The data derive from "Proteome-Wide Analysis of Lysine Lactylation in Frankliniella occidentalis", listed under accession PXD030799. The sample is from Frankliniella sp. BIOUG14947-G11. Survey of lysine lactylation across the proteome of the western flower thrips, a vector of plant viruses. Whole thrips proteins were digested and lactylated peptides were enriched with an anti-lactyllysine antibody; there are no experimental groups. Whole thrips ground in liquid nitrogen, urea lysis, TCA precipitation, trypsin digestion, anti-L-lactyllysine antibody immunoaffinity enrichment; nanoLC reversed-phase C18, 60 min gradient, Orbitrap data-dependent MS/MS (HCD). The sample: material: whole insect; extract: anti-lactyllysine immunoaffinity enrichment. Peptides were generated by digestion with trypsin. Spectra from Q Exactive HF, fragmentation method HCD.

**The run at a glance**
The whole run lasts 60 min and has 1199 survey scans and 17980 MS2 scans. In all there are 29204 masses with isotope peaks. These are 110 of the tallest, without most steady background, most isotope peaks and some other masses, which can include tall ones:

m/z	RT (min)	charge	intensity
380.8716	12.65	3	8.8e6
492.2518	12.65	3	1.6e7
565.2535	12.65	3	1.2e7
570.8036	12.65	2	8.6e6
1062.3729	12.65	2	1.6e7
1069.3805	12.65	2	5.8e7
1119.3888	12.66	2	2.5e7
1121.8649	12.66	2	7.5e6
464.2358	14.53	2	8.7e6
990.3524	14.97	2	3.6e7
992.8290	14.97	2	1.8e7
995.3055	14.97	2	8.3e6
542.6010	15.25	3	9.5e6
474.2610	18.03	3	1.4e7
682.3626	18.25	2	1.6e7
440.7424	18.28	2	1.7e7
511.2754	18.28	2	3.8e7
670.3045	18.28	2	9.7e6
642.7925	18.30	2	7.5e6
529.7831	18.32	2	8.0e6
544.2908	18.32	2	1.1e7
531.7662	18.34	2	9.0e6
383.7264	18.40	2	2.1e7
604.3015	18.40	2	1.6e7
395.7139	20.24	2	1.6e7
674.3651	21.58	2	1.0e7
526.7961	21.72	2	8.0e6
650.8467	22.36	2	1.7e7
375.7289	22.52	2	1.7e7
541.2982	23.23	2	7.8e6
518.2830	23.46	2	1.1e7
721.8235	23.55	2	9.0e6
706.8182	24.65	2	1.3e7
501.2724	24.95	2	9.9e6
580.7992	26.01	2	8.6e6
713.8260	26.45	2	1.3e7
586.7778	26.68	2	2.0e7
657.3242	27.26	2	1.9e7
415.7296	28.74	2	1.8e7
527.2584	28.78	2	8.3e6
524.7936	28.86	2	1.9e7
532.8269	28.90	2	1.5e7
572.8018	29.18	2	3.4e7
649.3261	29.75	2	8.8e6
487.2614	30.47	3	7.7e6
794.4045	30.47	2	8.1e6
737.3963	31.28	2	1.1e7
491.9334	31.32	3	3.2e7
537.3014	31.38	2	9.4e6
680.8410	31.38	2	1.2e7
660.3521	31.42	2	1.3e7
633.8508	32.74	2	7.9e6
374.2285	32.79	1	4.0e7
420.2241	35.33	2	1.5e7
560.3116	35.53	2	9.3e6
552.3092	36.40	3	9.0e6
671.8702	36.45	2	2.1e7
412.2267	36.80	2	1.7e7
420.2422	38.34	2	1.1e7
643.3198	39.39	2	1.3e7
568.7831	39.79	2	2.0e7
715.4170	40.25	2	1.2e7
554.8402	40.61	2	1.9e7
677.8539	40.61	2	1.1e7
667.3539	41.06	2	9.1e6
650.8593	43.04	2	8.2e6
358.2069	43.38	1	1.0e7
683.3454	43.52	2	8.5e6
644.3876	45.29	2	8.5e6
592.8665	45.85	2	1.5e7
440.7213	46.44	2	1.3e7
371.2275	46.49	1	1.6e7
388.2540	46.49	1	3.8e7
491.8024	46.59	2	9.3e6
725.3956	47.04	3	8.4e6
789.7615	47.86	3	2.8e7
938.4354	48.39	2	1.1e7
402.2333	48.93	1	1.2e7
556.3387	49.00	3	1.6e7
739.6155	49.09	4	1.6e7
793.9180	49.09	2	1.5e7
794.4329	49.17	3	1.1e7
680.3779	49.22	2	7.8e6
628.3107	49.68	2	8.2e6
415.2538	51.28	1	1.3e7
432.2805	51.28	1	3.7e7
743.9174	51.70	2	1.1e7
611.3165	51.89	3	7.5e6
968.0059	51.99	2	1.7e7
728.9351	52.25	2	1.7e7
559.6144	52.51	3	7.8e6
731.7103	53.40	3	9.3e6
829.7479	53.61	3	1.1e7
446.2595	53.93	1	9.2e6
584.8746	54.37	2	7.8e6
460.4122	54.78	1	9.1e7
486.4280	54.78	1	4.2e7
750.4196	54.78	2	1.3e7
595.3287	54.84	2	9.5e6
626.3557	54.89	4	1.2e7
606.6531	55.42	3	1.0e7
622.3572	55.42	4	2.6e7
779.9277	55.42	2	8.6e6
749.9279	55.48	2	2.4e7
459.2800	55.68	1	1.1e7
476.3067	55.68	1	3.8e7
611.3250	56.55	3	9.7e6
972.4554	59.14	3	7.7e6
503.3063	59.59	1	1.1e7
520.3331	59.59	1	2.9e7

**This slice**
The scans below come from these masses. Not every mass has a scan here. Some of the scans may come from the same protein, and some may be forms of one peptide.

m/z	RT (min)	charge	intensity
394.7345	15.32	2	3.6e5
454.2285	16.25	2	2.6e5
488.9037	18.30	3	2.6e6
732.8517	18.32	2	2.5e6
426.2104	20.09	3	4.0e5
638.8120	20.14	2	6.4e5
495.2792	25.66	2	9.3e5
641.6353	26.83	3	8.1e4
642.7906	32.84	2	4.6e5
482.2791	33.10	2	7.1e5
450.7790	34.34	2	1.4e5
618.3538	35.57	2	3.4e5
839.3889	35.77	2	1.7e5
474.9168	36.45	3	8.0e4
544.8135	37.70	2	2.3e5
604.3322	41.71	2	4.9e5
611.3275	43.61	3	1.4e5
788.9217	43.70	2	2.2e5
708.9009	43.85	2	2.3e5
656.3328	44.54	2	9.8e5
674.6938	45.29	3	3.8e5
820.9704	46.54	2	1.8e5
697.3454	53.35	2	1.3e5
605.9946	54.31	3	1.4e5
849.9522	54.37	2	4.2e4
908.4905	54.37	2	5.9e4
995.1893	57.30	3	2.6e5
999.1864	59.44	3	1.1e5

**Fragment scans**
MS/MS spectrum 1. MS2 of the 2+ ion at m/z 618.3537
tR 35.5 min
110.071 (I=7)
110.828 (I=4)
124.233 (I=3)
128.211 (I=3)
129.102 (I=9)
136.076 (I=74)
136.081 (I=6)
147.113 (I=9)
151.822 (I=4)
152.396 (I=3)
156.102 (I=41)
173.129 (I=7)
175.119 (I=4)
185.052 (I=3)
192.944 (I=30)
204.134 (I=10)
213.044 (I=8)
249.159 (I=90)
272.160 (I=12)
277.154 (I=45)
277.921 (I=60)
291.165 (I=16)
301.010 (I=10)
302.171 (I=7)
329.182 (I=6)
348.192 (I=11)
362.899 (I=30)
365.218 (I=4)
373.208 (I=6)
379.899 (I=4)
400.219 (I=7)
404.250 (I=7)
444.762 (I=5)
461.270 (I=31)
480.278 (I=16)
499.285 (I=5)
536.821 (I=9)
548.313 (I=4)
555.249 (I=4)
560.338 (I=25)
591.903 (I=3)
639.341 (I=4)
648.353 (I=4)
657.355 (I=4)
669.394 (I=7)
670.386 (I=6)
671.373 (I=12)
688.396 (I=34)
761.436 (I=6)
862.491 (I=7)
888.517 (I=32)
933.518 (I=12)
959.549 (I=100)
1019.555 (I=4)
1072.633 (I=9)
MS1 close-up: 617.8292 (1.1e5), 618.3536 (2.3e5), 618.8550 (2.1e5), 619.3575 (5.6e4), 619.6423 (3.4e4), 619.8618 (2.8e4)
What it could be:
#1 YLAK[Lactyl]QVGLSGK (probable)
Matched peaks: y1-H2O = 129.102, imm. Y = 136.076, y1 = 147.113, y2 = 204.134, a2 = 249.159, y6-NH3++ = 272.160, b2 = 277.154, y3 = 291.165, K[Lactyl]Q internal = 329.182, b3 = 348.192, AK[Lactyl]Q internal = 400.219, y4 = 404.250, y8++ = 444.762, y5 = 461.270, y9++ = 480.278, AK[Lactyl]QV internal = 499.285, y10++ = 536.821, b4 = 548.313, y6 = 560.338, y7-H2O = 670.386, y7-NH3 = 671.373, y7 = 688.396, y8 = 888.517, y9 = 959.549, y10 = 1072.633

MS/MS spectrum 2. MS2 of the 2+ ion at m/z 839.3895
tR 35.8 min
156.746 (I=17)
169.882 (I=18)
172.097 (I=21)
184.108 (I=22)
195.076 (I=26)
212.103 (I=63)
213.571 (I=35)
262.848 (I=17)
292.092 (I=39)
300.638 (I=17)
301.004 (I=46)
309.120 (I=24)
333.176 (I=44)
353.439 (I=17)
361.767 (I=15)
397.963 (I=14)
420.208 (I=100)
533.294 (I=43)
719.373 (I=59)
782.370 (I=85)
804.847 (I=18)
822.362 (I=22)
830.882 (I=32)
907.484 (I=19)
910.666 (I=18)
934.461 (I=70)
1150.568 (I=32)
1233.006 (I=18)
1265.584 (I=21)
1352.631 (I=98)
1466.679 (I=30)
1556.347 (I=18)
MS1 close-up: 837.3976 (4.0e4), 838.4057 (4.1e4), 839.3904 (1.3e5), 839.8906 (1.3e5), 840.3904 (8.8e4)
What it could be: no reliable match

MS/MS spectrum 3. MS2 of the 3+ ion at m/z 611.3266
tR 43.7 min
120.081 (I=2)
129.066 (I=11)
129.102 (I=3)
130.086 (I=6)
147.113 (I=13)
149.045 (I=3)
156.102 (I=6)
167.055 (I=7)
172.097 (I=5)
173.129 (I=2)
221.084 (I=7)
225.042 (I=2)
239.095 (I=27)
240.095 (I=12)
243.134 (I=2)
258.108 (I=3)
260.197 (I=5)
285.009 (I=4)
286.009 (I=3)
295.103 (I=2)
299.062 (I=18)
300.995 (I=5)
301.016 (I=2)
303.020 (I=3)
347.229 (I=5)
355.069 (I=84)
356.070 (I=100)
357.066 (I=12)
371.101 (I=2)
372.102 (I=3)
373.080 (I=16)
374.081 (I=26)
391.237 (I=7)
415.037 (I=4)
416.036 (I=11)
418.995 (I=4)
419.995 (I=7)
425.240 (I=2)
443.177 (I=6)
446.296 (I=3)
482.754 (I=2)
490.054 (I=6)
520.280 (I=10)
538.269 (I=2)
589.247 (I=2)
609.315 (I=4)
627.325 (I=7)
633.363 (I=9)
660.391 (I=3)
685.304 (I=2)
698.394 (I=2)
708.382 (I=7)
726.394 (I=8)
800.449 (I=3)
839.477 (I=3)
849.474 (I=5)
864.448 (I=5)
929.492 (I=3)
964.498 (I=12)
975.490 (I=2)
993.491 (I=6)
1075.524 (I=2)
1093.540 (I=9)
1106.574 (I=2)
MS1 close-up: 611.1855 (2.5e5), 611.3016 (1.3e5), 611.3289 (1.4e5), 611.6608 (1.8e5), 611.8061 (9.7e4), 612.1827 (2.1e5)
What it could be:
#1 HVVFGSVIEGM[Oxidation]DVVK[Lactyl]K (possible)
Matched peaks: imm. F = 120.081, y1-H2O = 129.102, y1-NH3 = 130.086, y1 = 147.113, y2 = 347.229, y3 = 446.296, b6-H2O = 609.315, b6 = 627.325, y5 = 660.391, a7 = 698.394, b7-H2O = 708.382, b7 = 726.394, y7-CH4SO = 800.449, b8 = 839.477, y7 = 864.448, y8-CH4SO = 929.492, y8 = 993.491, y9 = 1106.574

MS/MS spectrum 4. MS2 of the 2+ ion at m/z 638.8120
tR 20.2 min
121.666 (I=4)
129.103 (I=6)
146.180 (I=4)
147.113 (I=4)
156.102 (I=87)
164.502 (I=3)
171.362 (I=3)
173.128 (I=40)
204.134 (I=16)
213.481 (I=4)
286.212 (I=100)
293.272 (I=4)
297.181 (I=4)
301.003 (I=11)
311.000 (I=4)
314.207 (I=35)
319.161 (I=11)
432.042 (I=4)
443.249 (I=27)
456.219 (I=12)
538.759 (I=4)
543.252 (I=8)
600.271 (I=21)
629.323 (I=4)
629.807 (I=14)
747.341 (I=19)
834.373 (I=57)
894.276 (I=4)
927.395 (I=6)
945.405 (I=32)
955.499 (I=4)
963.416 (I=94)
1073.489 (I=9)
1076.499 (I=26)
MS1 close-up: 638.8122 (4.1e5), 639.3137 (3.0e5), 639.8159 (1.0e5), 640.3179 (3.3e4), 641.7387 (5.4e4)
What it could be:
#1 K[Lactyl]LESFGSHDGK (probable)
Matched peaks: y1-H2O = 129.103, y1 = 147.113, a1 = 173.128, y2 = 204.134, a2 = 286.212, b2-NH3 = 297.181, b2 = 314.207, y3 = 319.161, b3 = 443.249, y4 = 456.219, y10++ = 538.759, y5 = 543.252, y6 = 600.271, precursor-H2O++ = 629.807, y7 = 747.341, y8 = 834.373, y9-H2O = 945.405, y9 = 963.416, b9 = 1073.489, y10 = 1076.499

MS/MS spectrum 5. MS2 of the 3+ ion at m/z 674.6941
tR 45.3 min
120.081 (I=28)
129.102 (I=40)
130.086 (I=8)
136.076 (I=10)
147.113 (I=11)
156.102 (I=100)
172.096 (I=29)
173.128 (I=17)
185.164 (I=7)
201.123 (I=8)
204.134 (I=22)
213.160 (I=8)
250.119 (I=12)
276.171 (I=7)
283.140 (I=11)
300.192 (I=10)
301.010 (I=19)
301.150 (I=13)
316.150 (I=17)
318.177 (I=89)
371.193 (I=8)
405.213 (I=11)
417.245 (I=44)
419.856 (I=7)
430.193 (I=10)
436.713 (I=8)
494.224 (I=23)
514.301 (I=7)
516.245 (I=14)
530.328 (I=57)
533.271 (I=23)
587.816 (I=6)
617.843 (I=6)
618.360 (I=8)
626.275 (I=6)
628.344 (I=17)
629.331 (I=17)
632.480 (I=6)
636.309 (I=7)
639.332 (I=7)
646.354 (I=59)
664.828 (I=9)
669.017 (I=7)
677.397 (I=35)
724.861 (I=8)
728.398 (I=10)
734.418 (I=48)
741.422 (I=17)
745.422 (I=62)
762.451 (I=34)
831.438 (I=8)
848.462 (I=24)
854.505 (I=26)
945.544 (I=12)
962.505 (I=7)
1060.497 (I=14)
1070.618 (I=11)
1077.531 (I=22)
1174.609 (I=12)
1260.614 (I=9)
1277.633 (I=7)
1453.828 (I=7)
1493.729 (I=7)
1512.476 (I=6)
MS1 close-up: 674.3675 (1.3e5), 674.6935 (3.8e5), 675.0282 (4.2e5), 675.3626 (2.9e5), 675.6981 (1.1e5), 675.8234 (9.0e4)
What it could be:
#1 KFEQIVK[Lactyl]DNNGFLVNGK (probable)
Matched peaks: imm. F = 120.081, y1-H2O = 129.102, y1-NH3 = 130.086, y1 = 147.113, IV-CO internal = 185.164, y2 = 204.134, IV internal = 213.160, b2 = 276.171, VK[Lactyl] internal = 300.192, y3-NH3 = 301.150, K[Lactyl]D internal = 316.150, y3 = 318.177, EQI internal = 371.193, b3 = 405.213, y4 = 417.245, K[Lactyl]DN internal = 430.193, b4-NH3 = 516.245, y5 = 530.328, b4 = 533.271, a5 = 618.360, b5-H2O = 628.344, b5-NH3 = 629.331, y11++ = 639.332, b5 = 646.354, b11-NH3++ = 664.828, precursor-NH3+++ = 669.017, y6 = 677.397, b6-NH3 = 728.398, y7 = 734.418, b6 = 745.422, y8-NH3 = 831.438, y8 = 848.462, b7 = 945.544, y9 = 962.505, y10-NH3 = 1060.497, y10 = 1077.531, b9 = 1174.609, y11-NH3 = 1260.614

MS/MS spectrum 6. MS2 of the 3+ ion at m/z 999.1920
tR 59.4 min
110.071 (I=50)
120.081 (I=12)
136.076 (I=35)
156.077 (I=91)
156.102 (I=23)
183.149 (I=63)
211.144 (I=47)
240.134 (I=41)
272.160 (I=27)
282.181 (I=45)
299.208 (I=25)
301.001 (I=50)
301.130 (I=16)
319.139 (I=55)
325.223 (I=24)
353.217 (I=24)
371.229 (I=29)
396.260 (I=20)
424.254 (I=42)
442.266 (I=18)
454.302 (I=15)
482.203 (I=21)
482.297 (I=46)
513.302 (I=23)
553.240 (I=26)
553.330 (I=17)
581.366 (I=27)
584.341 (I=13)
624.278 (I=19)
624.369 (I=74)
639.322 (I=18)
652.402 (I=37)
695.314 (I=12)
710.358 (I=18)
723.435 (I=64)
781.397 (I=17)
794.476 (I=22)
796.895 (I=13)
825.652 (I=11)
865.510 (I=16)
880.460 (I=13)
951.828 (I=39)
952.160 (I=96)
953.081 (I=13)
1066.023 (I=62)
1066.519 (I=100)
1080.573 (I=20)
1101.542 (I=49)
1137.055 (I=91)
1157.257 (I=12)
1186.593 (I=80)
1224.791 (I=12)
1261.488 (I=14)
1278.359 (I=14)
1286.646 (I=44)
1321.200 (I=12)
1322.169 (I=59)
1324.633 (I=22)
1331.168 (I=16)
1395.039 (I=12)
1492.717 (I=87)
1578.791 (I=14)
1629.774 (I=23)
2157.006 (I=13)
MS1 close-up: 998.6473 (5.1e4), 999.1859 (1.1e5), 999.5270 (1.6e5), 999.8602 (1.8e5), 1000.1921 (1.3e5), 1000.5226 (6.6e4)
What it could be:
#1 AAPIAK[Lactyl]VAAPVAYAHPAPLGYQAAAAYYH (probable)
Matched peaks: imm. H = 110.071, imm. Y = 136.076, y1 = 156.077, PI-CO internal = 183.149, PI internal = 211.144, b3 = 240.134, AK[Lactyl] internal = 272.160, API internal = 282.181, y2-H2O = 301.130, y2 = 319.139, a4 = 325.223, b4 = 353.217, AK[Lactyl]V internal = 371.229, a5 = 396.260, b5 = 424.254, AK[Lactyl]VA internal = 442.266, y3 = 482.203, PIAK[Lactyl] internal = 482.297, y4 = 553.240, PIAK[Lactyl]V internal = 581.366, y5 = 624.278, b6 = 624.369, PVAYAH internal = 639.322, PIAK[Lactyl]VA internal = 652.402, y6 = 695.314, b7 = 723.435, b8 = 794.476, b9 = 865.510, y27+++ = 951.828, y27+++ iso1 = 952.160, y20++ = 1066.023, y20++ iso1 = 1066.519, y21++ = 1101.542, y22++ = 1137.055, y23++ = 1186.593, y24++ = 1286.646, y25++ = 1322.169, y12 = 1324.633, y14 = 1492.717, y15 = 1629.774

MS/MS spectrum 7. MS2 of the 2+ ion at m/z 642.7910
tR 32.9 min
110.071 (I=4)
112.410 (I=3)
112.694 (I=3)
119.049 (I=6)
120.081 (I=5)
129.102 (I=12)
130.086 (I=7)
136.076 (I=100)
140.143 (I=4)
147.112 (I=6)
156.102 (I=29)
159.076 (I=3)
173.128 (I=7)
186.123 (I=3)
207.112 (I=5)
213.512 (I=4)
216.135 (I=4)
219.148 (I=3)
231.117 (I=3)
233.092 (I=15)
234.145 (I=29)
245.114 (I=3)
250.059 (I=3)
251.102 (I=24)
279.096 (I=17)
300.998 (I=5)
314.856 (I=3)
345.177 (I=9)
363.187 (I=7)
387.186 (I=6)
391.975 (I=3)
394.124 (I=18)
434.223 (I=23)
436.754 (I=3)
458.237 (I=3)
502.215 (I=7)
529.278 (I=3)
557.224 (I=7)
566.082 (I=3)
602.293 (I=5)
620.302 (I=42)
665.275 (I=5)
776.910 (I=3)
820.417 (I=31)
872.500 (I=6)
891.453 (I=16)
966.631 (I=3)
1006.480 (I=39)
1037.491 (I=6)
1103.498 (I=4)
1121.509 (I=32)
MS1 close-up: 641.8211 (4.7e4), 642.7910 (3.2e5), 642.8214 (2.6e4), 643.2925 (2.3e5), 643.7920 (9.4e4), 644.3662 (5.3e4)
What it could be:
#1 YDDAK[Lactyl]WAESK (probable)
Matched peaks: y1-H2O = 129.102, y1-NH3 = 130.086, imm. Y = 136.076, y1 = 147.112, y2-H2O = 216.135, y2 = 234.145, a2 = 251.102, b2 = 279.096, y3-H2O = 345.177, y3 = 363.187, DAK[Lactyl] internal = 387.186, b3 = 394.124, y4 = 434.223, AK[Lactyl]W internal = 458.237, DDAK[Lactyl] internal = 502.215, AK[Lactyl]WA internal = 529.278, y5-H2O = 602.293, y5 = 620.302, b5 = 665.275, y6 = 820.417, y7 = 891.453, y8 = 1006.480, y9-H2O = 1103.498, y9 = 1121.509

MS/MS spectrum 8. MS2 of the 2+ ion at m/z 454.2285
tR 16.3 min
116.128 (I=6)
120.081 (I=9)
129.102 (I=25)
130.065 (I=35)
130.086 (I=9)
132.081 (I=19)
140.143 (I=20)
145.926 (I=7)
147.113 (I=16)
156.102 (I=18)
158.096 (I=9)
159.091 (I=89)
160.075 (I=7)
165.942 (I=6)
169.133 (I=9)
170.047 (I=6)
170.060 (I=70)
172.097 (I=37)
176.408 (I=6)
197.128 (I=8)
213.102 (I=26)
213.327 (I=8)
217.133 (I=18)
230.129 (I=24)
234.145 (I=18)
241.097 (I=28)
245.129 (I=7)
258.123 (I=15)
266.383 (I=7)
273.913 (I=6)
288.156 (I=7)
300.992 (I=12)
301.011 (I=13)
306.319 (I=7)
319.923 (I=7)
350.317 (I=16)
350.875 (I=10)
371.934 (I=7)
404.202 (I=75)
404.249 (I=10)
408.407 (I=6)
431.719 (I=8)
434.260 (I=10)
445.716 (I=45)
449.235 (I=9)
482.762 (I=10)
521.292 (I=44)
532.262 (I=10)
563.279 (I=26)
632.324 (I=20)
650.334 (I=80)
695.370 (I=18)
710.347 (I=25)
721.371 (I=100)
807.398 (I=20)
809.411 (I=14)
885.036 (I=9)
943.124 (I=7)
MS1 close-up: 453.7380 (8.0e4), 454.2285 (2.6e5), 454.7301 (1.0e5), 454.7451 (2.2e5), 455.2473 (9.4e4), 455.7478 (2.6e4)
What it could be:
#1 WAESK[Lactyl]SK (probable)
Matched peaks: y1-H2O = 129.102, y1-NH3 = 130.086, y1 = 147.113, imm. W = 159.091, a2 = 230.129, y2 = 234.145, b2 = 258.123, y3 = 434.260, precursor-NH3++ = 445.716, y4 = 521.292, y5-H2O = 632.324, y5 = 650.334, y6 = 721.371

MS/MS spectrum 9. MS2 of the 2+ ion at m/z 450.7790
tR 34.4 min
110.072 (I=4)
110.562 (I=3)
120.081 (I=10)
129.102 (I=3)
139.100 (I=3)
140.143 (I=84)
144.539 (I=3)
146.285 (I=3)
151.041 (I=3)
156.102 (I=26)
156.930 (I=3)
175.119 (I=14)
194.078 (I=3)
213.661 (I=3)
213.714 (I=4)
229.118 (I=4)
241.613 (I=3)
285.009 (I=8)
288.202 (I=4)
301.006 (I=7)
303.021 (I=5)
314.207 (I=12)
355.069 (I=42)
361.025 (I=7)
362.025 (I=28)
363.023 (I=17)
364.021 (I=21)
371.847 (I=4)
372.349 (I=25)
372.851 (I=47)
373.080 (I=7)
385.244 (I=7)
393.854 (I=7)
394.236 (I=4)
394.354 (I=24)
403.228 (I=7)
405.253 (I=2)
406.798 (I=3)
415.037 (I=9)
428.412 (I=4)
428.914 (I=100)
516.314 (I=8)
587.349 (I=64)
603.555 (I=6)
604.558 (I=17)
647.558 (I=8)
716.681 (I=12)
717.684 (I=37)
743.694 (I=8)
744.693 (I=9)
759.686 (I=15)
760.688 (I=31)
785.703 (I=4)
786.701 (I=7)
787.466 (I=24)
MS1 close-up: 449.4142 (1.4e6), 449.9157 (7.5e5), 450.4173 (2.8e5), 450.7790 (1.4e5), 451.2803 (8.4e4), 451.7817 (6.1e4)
What it could be:
#1 IK[Lactyl]AILDR (probable)
Matched peaks: y1 = 175.119, b2 = 314.207, b3 = 385.244, y6++ = 394.236, y3 = 403.228, y4 = 516.314, y5 = 587.349, y6 = 787.466

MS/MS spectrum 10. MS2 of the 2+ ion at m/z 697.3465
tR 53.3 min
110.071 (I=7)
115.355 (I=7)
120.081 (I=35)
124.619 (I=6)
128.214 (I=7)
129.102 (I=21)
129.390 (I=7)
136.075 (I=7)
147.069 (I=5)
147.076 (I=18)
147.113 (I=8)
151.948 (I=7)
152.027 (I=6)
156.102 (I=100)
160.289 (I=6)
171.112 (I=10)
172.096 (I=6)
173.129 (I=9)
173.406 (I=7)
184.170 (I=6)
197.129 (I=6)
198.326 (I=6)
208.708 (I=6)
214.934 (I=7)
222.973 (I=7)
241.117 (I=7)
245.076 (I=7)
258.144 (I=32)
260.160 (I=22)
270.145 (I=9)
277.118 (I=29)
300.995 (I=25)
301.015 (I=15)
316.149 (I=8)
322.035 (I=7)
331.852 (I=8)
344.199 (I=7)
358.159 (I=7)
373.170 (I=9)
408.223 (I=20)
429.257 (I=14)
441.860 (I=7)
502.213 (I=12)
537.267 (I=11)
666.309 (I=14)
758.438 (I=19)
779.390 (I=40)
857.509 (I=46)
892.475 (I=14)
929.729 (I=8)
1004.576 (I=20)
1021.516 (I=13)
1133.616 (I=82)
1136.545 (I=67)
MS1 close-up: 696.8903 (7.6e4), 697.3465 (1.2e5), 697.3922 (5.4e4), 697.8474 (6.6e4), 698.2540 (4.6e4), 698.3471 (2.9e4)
What it could be:
#1 GK[Lactyl]DEILEEFNK (probable)
Matched peaks: imm. F = 120.081, y1-H2O = 129.102, y1 = 147.113, b2-NH3 = 241.117, b2 = 258.144, DEI internal = 358.159, b3 = 373.170, y3 = 408.223, b4 = 502.213, y4 = 537.267, y5 = 666.309, y6 = 779.390, y7 = 892.475, y8 = 1021.516, y9 = 1136.545

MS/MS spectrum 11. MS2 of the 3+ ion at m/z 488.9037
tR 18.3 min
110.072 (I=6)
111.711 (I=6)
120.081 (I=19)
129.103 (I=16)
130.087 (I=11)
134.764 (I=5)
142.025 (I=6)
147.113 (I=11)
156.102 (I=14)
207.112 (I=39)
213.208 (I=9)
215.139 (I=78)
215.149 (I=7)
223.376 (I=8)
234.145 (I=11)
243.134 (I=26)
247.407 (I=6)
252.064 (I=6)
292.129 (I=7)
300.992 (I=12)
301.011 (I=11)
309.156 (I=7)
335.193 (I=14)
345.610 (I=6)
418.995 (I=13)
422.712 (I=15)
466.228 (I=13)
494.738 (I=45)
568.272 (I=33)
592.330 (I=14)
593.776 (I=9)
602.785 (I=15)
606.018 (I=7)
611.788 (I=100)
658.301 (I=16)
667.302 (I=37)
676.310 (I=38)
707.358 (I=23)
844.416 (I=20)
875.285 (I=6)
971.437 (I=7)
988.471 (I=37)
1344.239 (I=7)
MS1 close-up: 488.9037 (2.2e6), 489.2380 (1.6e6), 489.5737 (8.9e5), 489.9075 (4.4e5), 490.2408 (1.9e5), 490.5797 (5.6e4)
What it could be:
#1 LESFGSHDGK[Lactyl]TSK (probable)
Matched peaks: imm. H = 110.072, imm. F = 120.081, y1-H2O = 129.103, y1-NH3 = 130.087, y1 = 147.113, a2 = 215.139, y2 = 234.145, b2 = 243.134, SFG internal = 292.129, y3 = 335.193, y7++ = 422.712, y8++ = 466.228, y9++ = 494.738, y10++ = 568.272, y5 = 592.330, y11-H2O++ = 602.785, y11++ = 611.788, y12-H2O++ = 667.302, y12++ = 676.310, y6 = 707.358, y7 = 844.416, y9-NH3 = 971.437, y9 = 988.471

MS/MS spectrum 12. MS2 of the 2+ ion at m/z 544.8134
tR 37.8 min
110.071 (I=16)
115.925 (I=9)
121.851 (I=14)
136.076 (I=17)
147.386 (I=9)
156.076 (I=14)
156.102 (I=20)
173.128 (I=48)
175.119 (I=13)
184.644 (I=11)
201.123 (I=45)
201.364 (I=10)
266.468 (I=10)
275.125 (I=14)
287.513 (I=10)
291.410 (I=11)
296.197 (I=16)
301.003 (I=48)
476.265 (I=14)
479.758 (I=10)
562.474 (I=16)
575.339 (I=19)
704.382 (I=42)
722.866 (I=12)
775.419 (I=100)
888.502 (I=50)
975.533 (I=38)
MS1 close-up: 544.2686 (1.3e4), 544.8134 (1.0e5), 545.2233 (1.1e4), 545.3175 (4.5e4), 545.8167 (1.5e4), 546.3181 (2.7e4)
What it could be:
#1 LSIAEVK[Lactyl]EK (possible)
#2 LSIAEVKEK[Lactyl] (unlikely)
Too few site-determining ions to place the modification firmly.
Matched peaks (top candidate): a2 = 173.128, b2 = 201.123, b3-H2O = 296.197, y8-NH3++ = 479.758, y4 = 575.339, y5 = 704.382, y6 = 775.419, y7 = 888.502, y8 = 975.533

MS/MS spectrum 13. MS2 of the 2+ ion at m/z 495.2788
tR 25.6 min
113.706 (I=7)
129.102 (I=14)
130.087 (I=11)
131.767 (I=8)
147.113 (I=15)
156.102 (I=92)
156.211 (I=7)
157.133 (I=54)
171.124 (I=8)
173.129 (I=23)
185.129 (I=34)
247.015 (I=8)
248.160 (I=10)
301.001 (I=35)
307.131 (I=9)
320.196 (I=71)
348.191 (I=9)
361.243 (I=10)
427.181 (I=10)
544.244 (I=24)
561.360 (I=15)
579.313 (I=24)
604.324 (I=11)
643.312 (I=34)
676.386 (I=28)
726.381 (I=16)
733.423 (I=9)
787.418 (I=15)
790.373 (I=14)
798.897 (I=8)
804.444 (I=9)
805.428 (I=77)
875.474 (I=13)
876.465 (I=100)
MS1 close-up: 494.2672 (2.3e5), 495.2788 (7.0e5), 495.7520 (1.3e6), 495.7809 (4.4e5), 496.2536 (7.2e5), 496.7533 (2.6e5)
What it could be:
#1 IAEDK[Lactyl]LTK (probable)
Matched peaks: y1-H2O = 129.102, y1-NH3 = 130.087, y1 = 147.113, a2 = 157.133, b2 = 185.129, y2 = 248.160, y3 = 361.243, y4 = 561.360, y5 = 676.386, y6-H2O = 787.418, y6 = 805.428, y7 = 876.465

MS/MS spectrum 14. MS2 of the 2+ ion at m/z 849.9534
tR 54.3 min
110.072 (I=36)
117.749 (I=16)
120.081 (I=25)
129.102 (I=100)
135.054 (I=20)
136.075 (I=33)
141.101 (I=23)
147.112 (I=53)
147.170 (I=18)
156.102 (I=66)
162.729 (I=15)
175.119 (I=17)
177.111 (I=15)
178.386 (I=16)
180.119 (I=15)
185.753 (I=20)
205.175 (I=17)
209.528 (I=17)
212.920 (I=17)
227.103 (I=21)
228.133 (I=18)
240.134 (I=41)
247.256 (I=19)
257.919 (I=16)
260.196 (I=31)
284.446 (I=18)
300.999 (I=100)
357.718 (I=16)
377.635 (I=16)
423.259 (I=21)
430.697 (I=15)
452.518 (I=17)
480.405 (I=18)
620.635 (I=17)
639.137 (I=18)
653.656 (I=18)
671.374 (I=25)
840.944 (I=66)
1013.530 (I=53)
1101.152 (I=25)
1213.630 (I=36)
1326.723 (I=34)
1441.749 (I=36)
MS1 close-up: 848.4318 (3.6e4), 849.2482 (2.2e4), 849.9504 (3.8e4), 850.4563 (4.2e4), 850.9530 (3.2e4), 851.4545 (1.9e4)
What it could be:
#1 EKDLK[Lactyl]DQVTFYLK (probable)
Matched peaks: imm. F = 120.081, y1-H2O = 129.102, imm. Y = 136.075, y1 = 147.112, b2-H2O = 240.134, y2 = 260.196, y3 = 423.259, y5 = 671.374, precursor-H2O++ = 840.944, y8 = 1013.530, y9 = 1213.630, y10 = 1326.723, y11 = 1441.749

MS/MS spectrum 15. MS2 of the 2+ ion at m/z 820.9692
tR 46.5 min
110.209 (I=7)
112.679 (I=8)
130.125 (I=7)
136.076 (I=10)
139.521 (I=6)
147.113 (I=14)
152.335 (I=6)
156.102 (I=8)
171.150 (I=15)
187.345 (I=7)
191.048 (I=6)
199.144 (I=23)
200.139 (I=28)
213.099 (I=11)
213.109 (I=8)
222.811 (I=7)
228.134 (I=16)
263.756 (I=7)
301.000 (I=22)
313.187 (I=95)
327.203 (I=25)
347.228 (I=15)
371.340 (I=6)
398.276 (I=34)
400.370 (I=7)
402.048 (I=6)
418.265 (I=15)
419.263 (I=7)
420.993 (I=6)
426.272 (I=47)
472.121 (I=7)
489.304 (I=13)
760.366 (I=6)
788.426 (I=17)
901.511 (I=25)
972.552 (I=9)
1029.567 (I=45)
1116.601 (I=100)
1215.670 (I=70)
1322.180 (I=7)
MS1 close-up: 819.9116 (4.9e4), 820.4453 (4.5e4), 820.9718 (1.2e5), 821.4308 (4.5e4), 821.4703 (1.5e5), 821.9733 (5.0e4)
What it could be:
#1 VVNIVSGALNNAAAK[Lactyl]K (probable)
Matched peaks: y1 = 147.113, a2 = 171.150, b2 = 199.144, NI-CO internal = 200.139, NI internal = 228.134, b3 = 313.187, VNI internal = 327.203, y2 = 347.228, a4 = 398.276, y3 = 418.265, b4 = 426.272, y4 = 489.304, y7 = 788.426, y8 = 901.511, y9 = 972.552, y10 = 1029.567, y11 = 1116.601, y12 = 1215.670

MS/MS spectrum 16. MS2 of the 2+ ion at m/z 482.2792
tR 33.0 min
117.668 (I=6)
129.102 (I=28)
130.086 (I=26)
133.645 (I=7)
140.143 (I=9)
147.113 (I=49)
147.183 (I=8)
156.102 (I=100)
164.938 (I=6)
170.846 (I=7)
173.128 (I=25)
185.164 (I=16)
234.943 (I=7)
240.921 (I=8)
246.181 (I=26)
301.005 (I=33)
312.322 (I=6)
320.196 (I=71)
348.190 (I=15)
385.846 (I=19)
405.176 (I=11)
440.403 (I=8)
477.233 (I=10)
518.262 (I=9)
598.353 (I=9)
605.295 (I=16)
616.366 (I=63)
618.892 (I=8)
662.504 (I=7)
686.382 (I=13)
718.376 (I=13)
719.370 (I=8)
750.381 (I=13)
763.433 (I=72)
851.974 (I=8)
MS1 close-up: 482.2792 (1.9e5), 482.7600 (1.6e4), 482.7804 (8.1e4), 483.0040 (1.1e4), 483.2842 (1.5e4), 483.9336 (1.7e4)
What it could be:
#1 K[Lactyl]FEQIVK (probable)
Matched peaks: y1-H2O = 129.102, y1-NH3 = 130.086, y1 = 147.113, a1 = 173.128, y2 = 246.181, a2 = 320.196, b2 = 348.190, FEQ internal = 405.176, b3 = 477.233, FEQI internal = 518.262, y5-H2O = 598.353, b4 = 605.295, y5 = 616.366, b5 = 718.376, y6 = 763.433

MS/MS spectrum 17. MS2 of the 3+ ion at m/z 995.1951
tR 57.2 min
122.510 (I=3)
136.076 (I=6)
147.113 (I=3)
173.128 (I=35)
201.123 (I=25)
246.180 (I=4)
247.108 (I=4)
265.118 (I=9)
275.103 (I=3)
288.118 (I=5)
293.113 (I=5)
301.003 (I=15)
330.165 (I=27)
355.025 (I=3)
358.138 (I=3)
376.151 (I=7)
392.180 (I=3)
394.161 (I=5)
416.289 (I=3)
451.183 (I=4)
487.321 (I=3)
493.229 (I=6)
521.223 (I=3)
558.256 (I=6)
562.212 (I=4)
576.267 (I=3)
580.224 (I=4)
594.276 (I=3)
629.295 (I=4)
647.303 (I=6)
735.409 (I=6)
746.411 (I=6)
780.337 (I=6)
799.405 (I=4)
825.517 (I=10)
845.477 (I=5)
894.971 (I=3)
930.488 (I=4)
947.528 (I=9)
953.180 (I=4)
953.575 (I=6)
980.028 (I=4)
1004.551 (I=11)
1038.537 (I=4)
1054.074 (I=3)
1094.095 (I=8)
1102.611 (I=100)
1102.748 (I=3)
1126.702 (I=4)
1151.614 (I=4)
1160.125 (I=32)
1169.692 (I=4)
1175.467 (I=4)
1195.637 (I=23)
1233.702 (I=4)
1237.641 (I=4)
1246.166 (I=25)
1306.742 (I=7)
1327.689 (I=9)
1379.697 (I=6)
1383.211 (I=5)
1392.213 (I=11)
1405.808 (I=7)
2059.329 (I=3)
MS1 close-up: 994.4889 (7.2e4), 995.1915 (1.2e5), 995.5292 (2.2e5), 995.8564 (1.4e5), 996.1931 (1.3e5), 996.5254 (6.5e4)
What it could be:
#1 TVEYTADPVN[Deamidated]GFNAVVHK[hydroxyisobutyryl]QPLQAAVVK isolated at M+1 (unlikely)
#2 TVEYTADPVNGFNAVVHK[hydroxyisobutyryl]QPLQAAVVK isolated at M+2 (unlikely)
#3 TVEYTADPVNGFN[Deamidated]AVVHK[hydroxyisobutyryl]QPLQAAVVK isolated at M+1 (unlikely)
The 1 Da shift has two readings: isotope or deamidation.
Matched peaks (top candidate): imm. Y = 136.076, y1 = 147.113, y3++ = 173.128, b2 = 201.123, y2 = 246.180, TAD internal = 288.118, b3 = 330.165, EYT-H2O internal = 376.151, VEY internal = 392.180, EYT internal = 394.161, y4 = 416.289, YTAD internal = 451.183, y5 = 487.321, b4 = 493.229, b5-H2O = 576.267, b5 = 594.276, b6-H2O = 647.303, b7 = 780.337, y8 = 825.517, y9 = 953.575, y25-NH3++ = 1383.211

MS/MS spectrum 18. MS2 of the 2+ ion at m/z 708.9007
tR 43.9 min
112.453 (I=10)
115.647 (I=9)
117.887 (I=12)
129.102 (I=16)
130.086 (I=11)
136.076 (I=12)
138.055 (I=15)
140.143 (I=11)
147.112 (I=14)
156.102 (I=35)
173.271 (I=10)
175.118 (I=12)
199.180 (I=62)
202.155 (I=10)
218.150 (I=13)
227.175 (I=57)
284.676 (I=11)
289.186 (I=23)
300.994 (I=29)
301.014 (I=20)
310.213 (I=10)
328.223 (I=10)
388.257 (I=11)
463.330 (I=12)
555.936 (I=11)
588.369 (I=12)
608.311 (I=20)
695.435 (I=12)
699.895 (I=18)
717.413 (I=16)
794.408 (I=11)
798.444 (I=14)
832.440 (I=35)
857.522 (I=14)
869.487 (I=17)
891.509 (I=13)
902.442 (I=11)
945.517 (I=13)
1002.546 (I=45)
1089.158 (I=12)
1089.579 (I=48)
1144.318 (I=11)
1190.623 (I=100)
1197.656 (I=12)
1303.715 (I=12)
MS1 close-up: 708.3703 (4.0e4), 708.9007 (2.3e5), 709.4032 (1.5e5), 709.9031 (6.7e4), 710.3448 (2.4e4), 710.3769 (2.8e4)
What it could be:
#1 LLTSGLDEK[Lactyl]VAAK (possible)
#2 LITSGLDEK[Lactyl]VAAK (possible)
These differ only by I and L, which have the same mass.
Matched peaks (top candidate): y1-H2O = 129.102, y1-NH3 = 130.086, y1 = 147.112, a2 = 199.180, y2 = 218.150, b2 = 227.175, y3 = 289.186, b3-H2O = 310.213, b3 = 328.223, y4 = 388.257, y5 = 588.369, precursor-H2O++ = 699.895, y6 = 717.413, y7 = 832.440, y8 = 945.517, y9 = 1002.546, y10 = 1089.579, y11 = 1190.623, y12 = 1303.715

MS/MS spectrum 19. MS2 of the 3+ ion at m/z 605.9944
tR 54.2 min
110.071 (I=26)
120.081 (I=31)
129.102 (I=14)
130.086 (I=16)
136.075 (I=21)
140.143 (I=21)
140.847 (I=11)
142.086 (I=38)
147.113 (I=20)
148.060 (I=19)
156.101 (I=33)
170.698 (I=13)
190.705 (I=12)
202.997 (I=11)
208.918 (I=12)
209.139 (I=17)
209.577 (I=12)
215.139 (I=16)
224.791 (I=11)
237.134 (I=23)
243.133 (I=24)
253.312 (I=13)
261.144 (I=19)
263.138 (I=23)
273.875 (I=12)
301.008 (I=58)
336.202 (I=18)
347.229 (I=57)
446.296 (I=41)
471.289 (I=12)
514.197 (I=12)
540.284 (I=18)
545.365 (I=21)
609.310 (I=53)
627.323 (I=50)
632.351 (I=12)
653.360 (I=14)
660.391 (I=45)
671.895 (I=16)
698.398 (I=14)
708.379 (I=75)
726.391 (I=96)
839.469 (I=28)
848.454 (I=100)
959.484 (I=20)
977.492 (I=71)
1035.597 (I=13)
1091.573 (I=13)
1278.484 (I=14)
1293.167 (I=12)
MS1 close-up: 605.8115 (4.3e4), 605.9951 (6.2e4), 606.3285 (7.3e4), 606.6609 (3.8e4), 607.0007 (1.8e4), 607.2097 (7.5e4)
What it could be:
#1 HVVFGSVIEGMDVVK[Lactyl]K (probable)
Matched peaks: imm. H = 110.071, imm. F = 120.081, y1-H2O = 129.102, y1-NH3 = 130.086, y1 = 147.113, a2 = 209.139, y3-NH3++ = 215.139, b2 = 237.134, IE internal = 243.133, b3 = 336.202, y2 = 347.229, y3 = 446.296, y4 = 545.365, b6-H2O = 609.310, b6 = 627.323, y5 = 660.391, a7 = 698.398, b7-H2O = 708.379, b7 = 726.391, b8 = 839.469, y7 = 848.454, y8-H2O = 959.484, y8 = 977.492

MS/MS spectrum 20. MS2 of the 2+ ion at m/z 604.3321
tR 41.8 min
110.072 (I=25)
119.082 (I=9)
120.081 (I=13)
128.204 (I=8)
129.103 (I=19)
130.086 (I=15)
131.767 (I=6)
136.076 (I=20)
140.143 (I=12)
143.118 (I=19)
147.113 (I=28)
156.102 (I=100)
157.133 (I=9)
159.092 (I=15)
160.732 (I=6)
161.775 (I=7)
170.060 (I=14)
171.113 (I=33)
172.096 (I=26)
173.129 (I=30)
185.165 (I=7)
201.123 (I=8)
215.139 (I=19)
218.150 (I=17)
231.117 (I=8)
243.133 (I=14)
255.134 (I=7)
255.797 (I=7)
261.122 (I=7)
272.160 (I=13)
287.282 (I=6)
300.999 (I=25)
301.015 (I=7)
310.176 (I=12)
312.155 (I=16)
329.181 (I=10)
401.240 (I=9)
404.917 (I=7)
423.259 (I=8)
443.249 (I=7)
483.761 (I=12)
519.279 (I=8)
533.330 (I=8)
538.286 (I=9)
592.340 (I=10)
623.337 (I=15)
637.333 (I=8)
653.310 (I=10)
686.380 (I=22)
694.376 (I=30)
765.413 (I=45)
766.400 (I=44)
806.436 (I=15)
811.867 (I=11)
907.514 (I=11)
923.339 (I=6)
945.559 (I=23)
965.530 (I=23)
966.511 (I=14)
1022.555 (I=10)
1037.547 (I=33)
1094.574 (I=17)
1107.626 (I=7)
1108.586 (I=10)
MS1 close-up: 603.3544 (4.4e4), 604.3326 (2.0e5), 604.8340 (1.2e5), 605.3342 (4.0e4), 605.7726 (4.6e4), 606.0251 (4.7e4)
What it could be:
#1 VAAK[Lactyl]LDDIYK (probable)
Matched peaks: y1-H2O = 129.103, y1-NH3 = 130.086, imm. Y = 136.076, a2 = 143.118, y1 = 147.113, b2 = 171.113, y2 = 310.176, y3 = 423.259, y7++ = 483.761, y8++ = 519.279, y4 = 538.286, y5 = 653.310, y6 = 766.400, y7 = 966.511, y8 = 1037.547, y9 = 1108.586

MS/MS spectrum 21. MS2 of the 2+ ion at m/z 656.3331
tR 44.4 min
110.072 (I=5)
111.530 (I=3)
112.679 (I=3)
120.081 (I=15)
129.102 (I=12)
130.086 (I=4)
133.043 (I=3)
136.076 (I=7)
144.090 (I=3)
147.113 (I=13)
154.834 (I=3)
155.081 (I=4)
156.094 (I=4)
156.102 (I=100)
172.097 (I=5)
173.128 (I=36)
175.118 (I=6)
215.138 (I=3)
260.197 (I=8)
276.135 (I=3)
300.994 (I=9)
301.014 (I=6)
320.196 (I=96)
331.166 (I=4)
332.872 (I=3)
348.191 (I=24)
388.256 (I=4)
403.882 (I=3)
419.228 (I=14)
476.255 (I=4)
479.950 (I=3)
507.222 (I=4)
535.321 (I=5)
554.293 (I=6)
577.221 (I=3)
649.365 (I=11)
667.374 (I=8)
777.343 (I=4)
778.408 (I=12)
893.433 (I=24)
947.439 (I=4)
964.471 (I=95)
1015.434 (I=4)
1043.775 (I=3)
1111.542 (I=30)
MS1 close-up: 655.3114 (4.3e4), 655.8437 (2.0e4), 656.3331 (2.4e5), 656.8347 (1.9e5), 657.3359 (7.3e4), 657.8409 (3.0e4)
What it could be:
#1 K[Lactyl]FADENFQLK (probable)
Matched peaks: imm. F = 120.081, y1-H2O = 129.102, y1-NH3 = 130.086, y1 = 147.113, a1 = 173.128, y2 = 260.197, FQ internal = 276.135, a2 = 320.196, b2-NH3 = 331.166, b2 = 348.191, y3 = 388.256, b3 = 419.228, y4 = 535.321, y5 = 649.365, b6 = 777.343, y6 = 778.408, y7 = 893.433, y8-NH3 = 947.439, y8 = 964.471, y9 = 1111.542

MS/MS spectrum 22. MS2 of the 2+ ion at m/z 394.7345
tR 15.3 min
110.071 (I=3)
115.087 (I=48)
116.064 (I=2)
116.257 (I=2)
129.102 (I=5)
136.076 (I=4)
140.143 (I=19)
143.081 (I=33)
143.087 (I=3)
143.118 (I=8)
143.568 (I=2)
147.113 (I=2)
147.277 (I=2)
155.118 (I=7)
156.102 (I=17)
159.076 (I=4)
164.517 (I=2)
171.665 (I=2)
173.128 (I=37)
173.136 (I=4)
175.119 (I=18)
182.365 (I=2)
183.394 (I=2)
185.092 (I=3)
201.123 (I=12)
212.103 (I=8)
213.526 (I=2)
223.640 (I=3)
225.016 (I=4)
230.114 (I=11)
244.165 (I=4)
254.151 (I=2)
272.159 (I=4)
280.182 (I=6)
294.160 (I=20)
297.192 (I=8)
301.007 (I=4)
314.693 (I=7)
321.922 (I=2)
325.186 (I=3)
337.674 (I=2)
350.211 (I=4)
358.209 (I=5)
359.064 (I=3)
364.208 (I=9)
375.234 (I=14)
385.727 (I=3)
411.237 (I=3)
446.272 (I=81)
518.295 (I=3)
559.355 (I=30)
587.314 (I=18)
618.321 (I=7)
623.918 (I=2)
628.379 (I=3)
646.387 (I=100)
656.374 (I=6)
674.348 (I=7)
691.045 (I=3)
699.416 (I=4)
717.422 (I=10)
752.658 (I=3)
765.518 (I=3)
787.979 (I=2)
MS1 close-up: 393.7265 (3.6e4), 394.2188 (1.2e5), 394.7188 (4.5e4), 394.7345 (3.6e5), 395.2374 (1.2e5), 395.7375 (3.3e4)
What it could be:
#1 AASLAK[Lactyl]R (probable)
Matched peaks: a2 = 115.087, b2 = 143.081, AS internal = 159.076, SL-CO internal = 173.128, y1 = 175.119, SL internal = 201.123, b3-H2O = 212.103, b3 = 230.114, AK[Lactyl]-CO internal = 244.165, AK[Lactyl] internal = 272.159, y4++ = 280.182, y5-H2O++ = 314.693, b4-H2O = 325.186, y6-H2O++ = 350.211, y2-NH3 = 358.209, y2 = 375.234, precursor-H2O++ = 385.727, y3 = 446.272, y4 = 559.355, y5-H2O = 628.379, y5 = 646.387, y6-H2O = 699.416, y6 = 717.422

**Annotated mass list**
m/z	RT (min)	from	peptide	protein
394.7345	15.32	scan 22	AASLAK[Lactyl]R	Heterogeneous nuclear ribonucleoprotein Q (A0AAE1LP97)
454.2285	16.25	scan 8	WAESK[Lactyl]SK	glutathione transferase (A0A6J1S3R3)
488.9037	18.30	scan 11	LESFGSHDGK[Lactyl]TSK	Peptidyl-prolyl cis-trans isomerase (A0A482JL23)
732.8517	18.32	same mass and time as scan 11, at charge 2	LESFGSHDGK[Lactyl]TSK	Peptidyl-prolyl cis-trans isomerase (A0A482JL23)
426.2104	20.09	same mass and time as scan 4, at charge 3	K[Lactyl]LESFGSHDGK	Peptidyl-prolyl cis-trans isomerase (A0A482JL23)
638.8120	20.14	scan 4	K[Lactyl]LESFGSHDGK	Peptidyl-prolyl cis-trans isomerase (A0A482JL23)
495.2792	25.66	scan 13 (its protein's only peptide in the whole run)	IAEDK[Lactyl]LTK	Cytochrome P450 6k1-like (A0A6J1S686) (rests on one peptide)
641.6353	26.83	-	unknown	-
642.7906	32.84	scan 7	YDDAK[Lactyl]WAESK	glutathione transferase (A0A6J1S3R3)
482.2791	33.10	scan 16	K[Lactyl]FEQIVK	glutathione transferase (A0A6J1S3R3)
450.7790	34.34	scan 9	IK[Lactyl]AILDR	Heterogeneous nuclear ribonucleoprotein Q (A0AAE1LP97)
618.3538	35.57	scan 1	YLAK[Lactyl]QVGLSGK	glutathione transferase (A0A6J1S3R3)
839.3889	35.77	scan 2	unknown	-
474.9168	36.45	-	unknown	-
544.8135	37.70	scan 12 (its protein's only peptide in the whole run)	LSIAEVK[Lactyl]EK (site uncertain)	Glucose-6-phosphate 1-dehydrogenase (A0A6J1RR48) (rests on one peptide)
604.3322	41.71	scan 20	VAAK[Lactyl]LDDIYK	Heterogeneous nuclear ribonucleoprotein Q (A0AAE1LP97)
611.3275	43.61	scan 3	HVVFGSVIEGM[Oxidation]DVVK[Lactyl]K (only a guess)	Peptidyl-prolyl cis-trans isomerase (A0A482JL23), if the peptide is right
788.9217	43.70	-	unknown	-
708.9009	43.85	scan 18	LLTSGLDEK[Lactyl]VAAK (I or L uncertain)	Heterogeneous nuclear ribonucleoprotein Q (A0AAE1LP97)
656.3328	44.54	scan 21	K[Lactyl]FADENFQLK	Peptidyl-prolyl cis-trans isomerase (A0A482JL23)
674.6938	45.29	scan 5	KFEQIVK[Lactyl]DNNGFLVNGK	glutathione transferase (A0A6J1S3R3)
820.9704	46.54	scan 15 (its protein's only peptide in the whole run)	VVNIVSGALNNAAAK[Lactyl]K	serine--tRNA ligase (A0A6J1RRE4) (rests on one peptide)
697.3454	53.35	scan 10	GK[Lactyl]DEILEEFNK	Heterogeneous nuclear ribonucleoprotein Q (A0AAE1LP97)
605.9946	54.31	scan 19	HVVFGSVIEGMDVVK[Lactyl]K	Peptidyl-prolyl cis-trans isomerase (A0A482JL23)
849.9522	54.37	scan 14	EKDLK[Lactyl]DQVTFYLK	glutathione transferase (A0A6J1S3R3)
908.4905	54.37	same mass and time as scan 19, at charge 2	HVVFGSVIEGMDVVK[Lactyl]K	Peptidyl-prolyl cis-trans isomerase (A0A482JL23)
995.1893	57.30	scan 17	TVEYTADPVN[Deamidated]GFNAVVHK[hydroxyisobutyryl]QPLQAAVVK isolated at M+1 (only a guess)	Cuticle protein 21-like isoform X1 (A0A6J1TP90), if the peptide is right
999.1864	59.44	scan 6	AAPIAK[Lactyl]VAAPVAYAHPAPLGYQAAAAYYH	Cuticle protein 21-like isoform X1 (A0A6J1TP90)

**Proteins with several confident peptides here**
- Scans 1, 5, 7, 8, 14 and 16: 6 peptides of glutathione transferase (LOC113203382, A0A6J1S3R3, Frankliniella occidentalis). These scans cover residues 35-46, 71-81 and 119-148 of its 203 residues.
- Scans 4, 11, 19 and 21: 4 peptides of Peptidyl-prolyl cis-trans isomerase (LOC113205128, A0A482JL23, Frankliniella occidentalis). These scans cover residues 122-131 and 166-194 of its 205 residues. Scan 3 may belong here too.
- Scans 9, 10, 18, 20 and 22: 5 peptides of Heterogeneous nuclear ribonucleoprotein Q (KUF71_013549, A0AAE1LP97, Frankliniella fusca). These scans cover residues 25-43, 125-131, 254-264 and 297-303 of its 470 residues.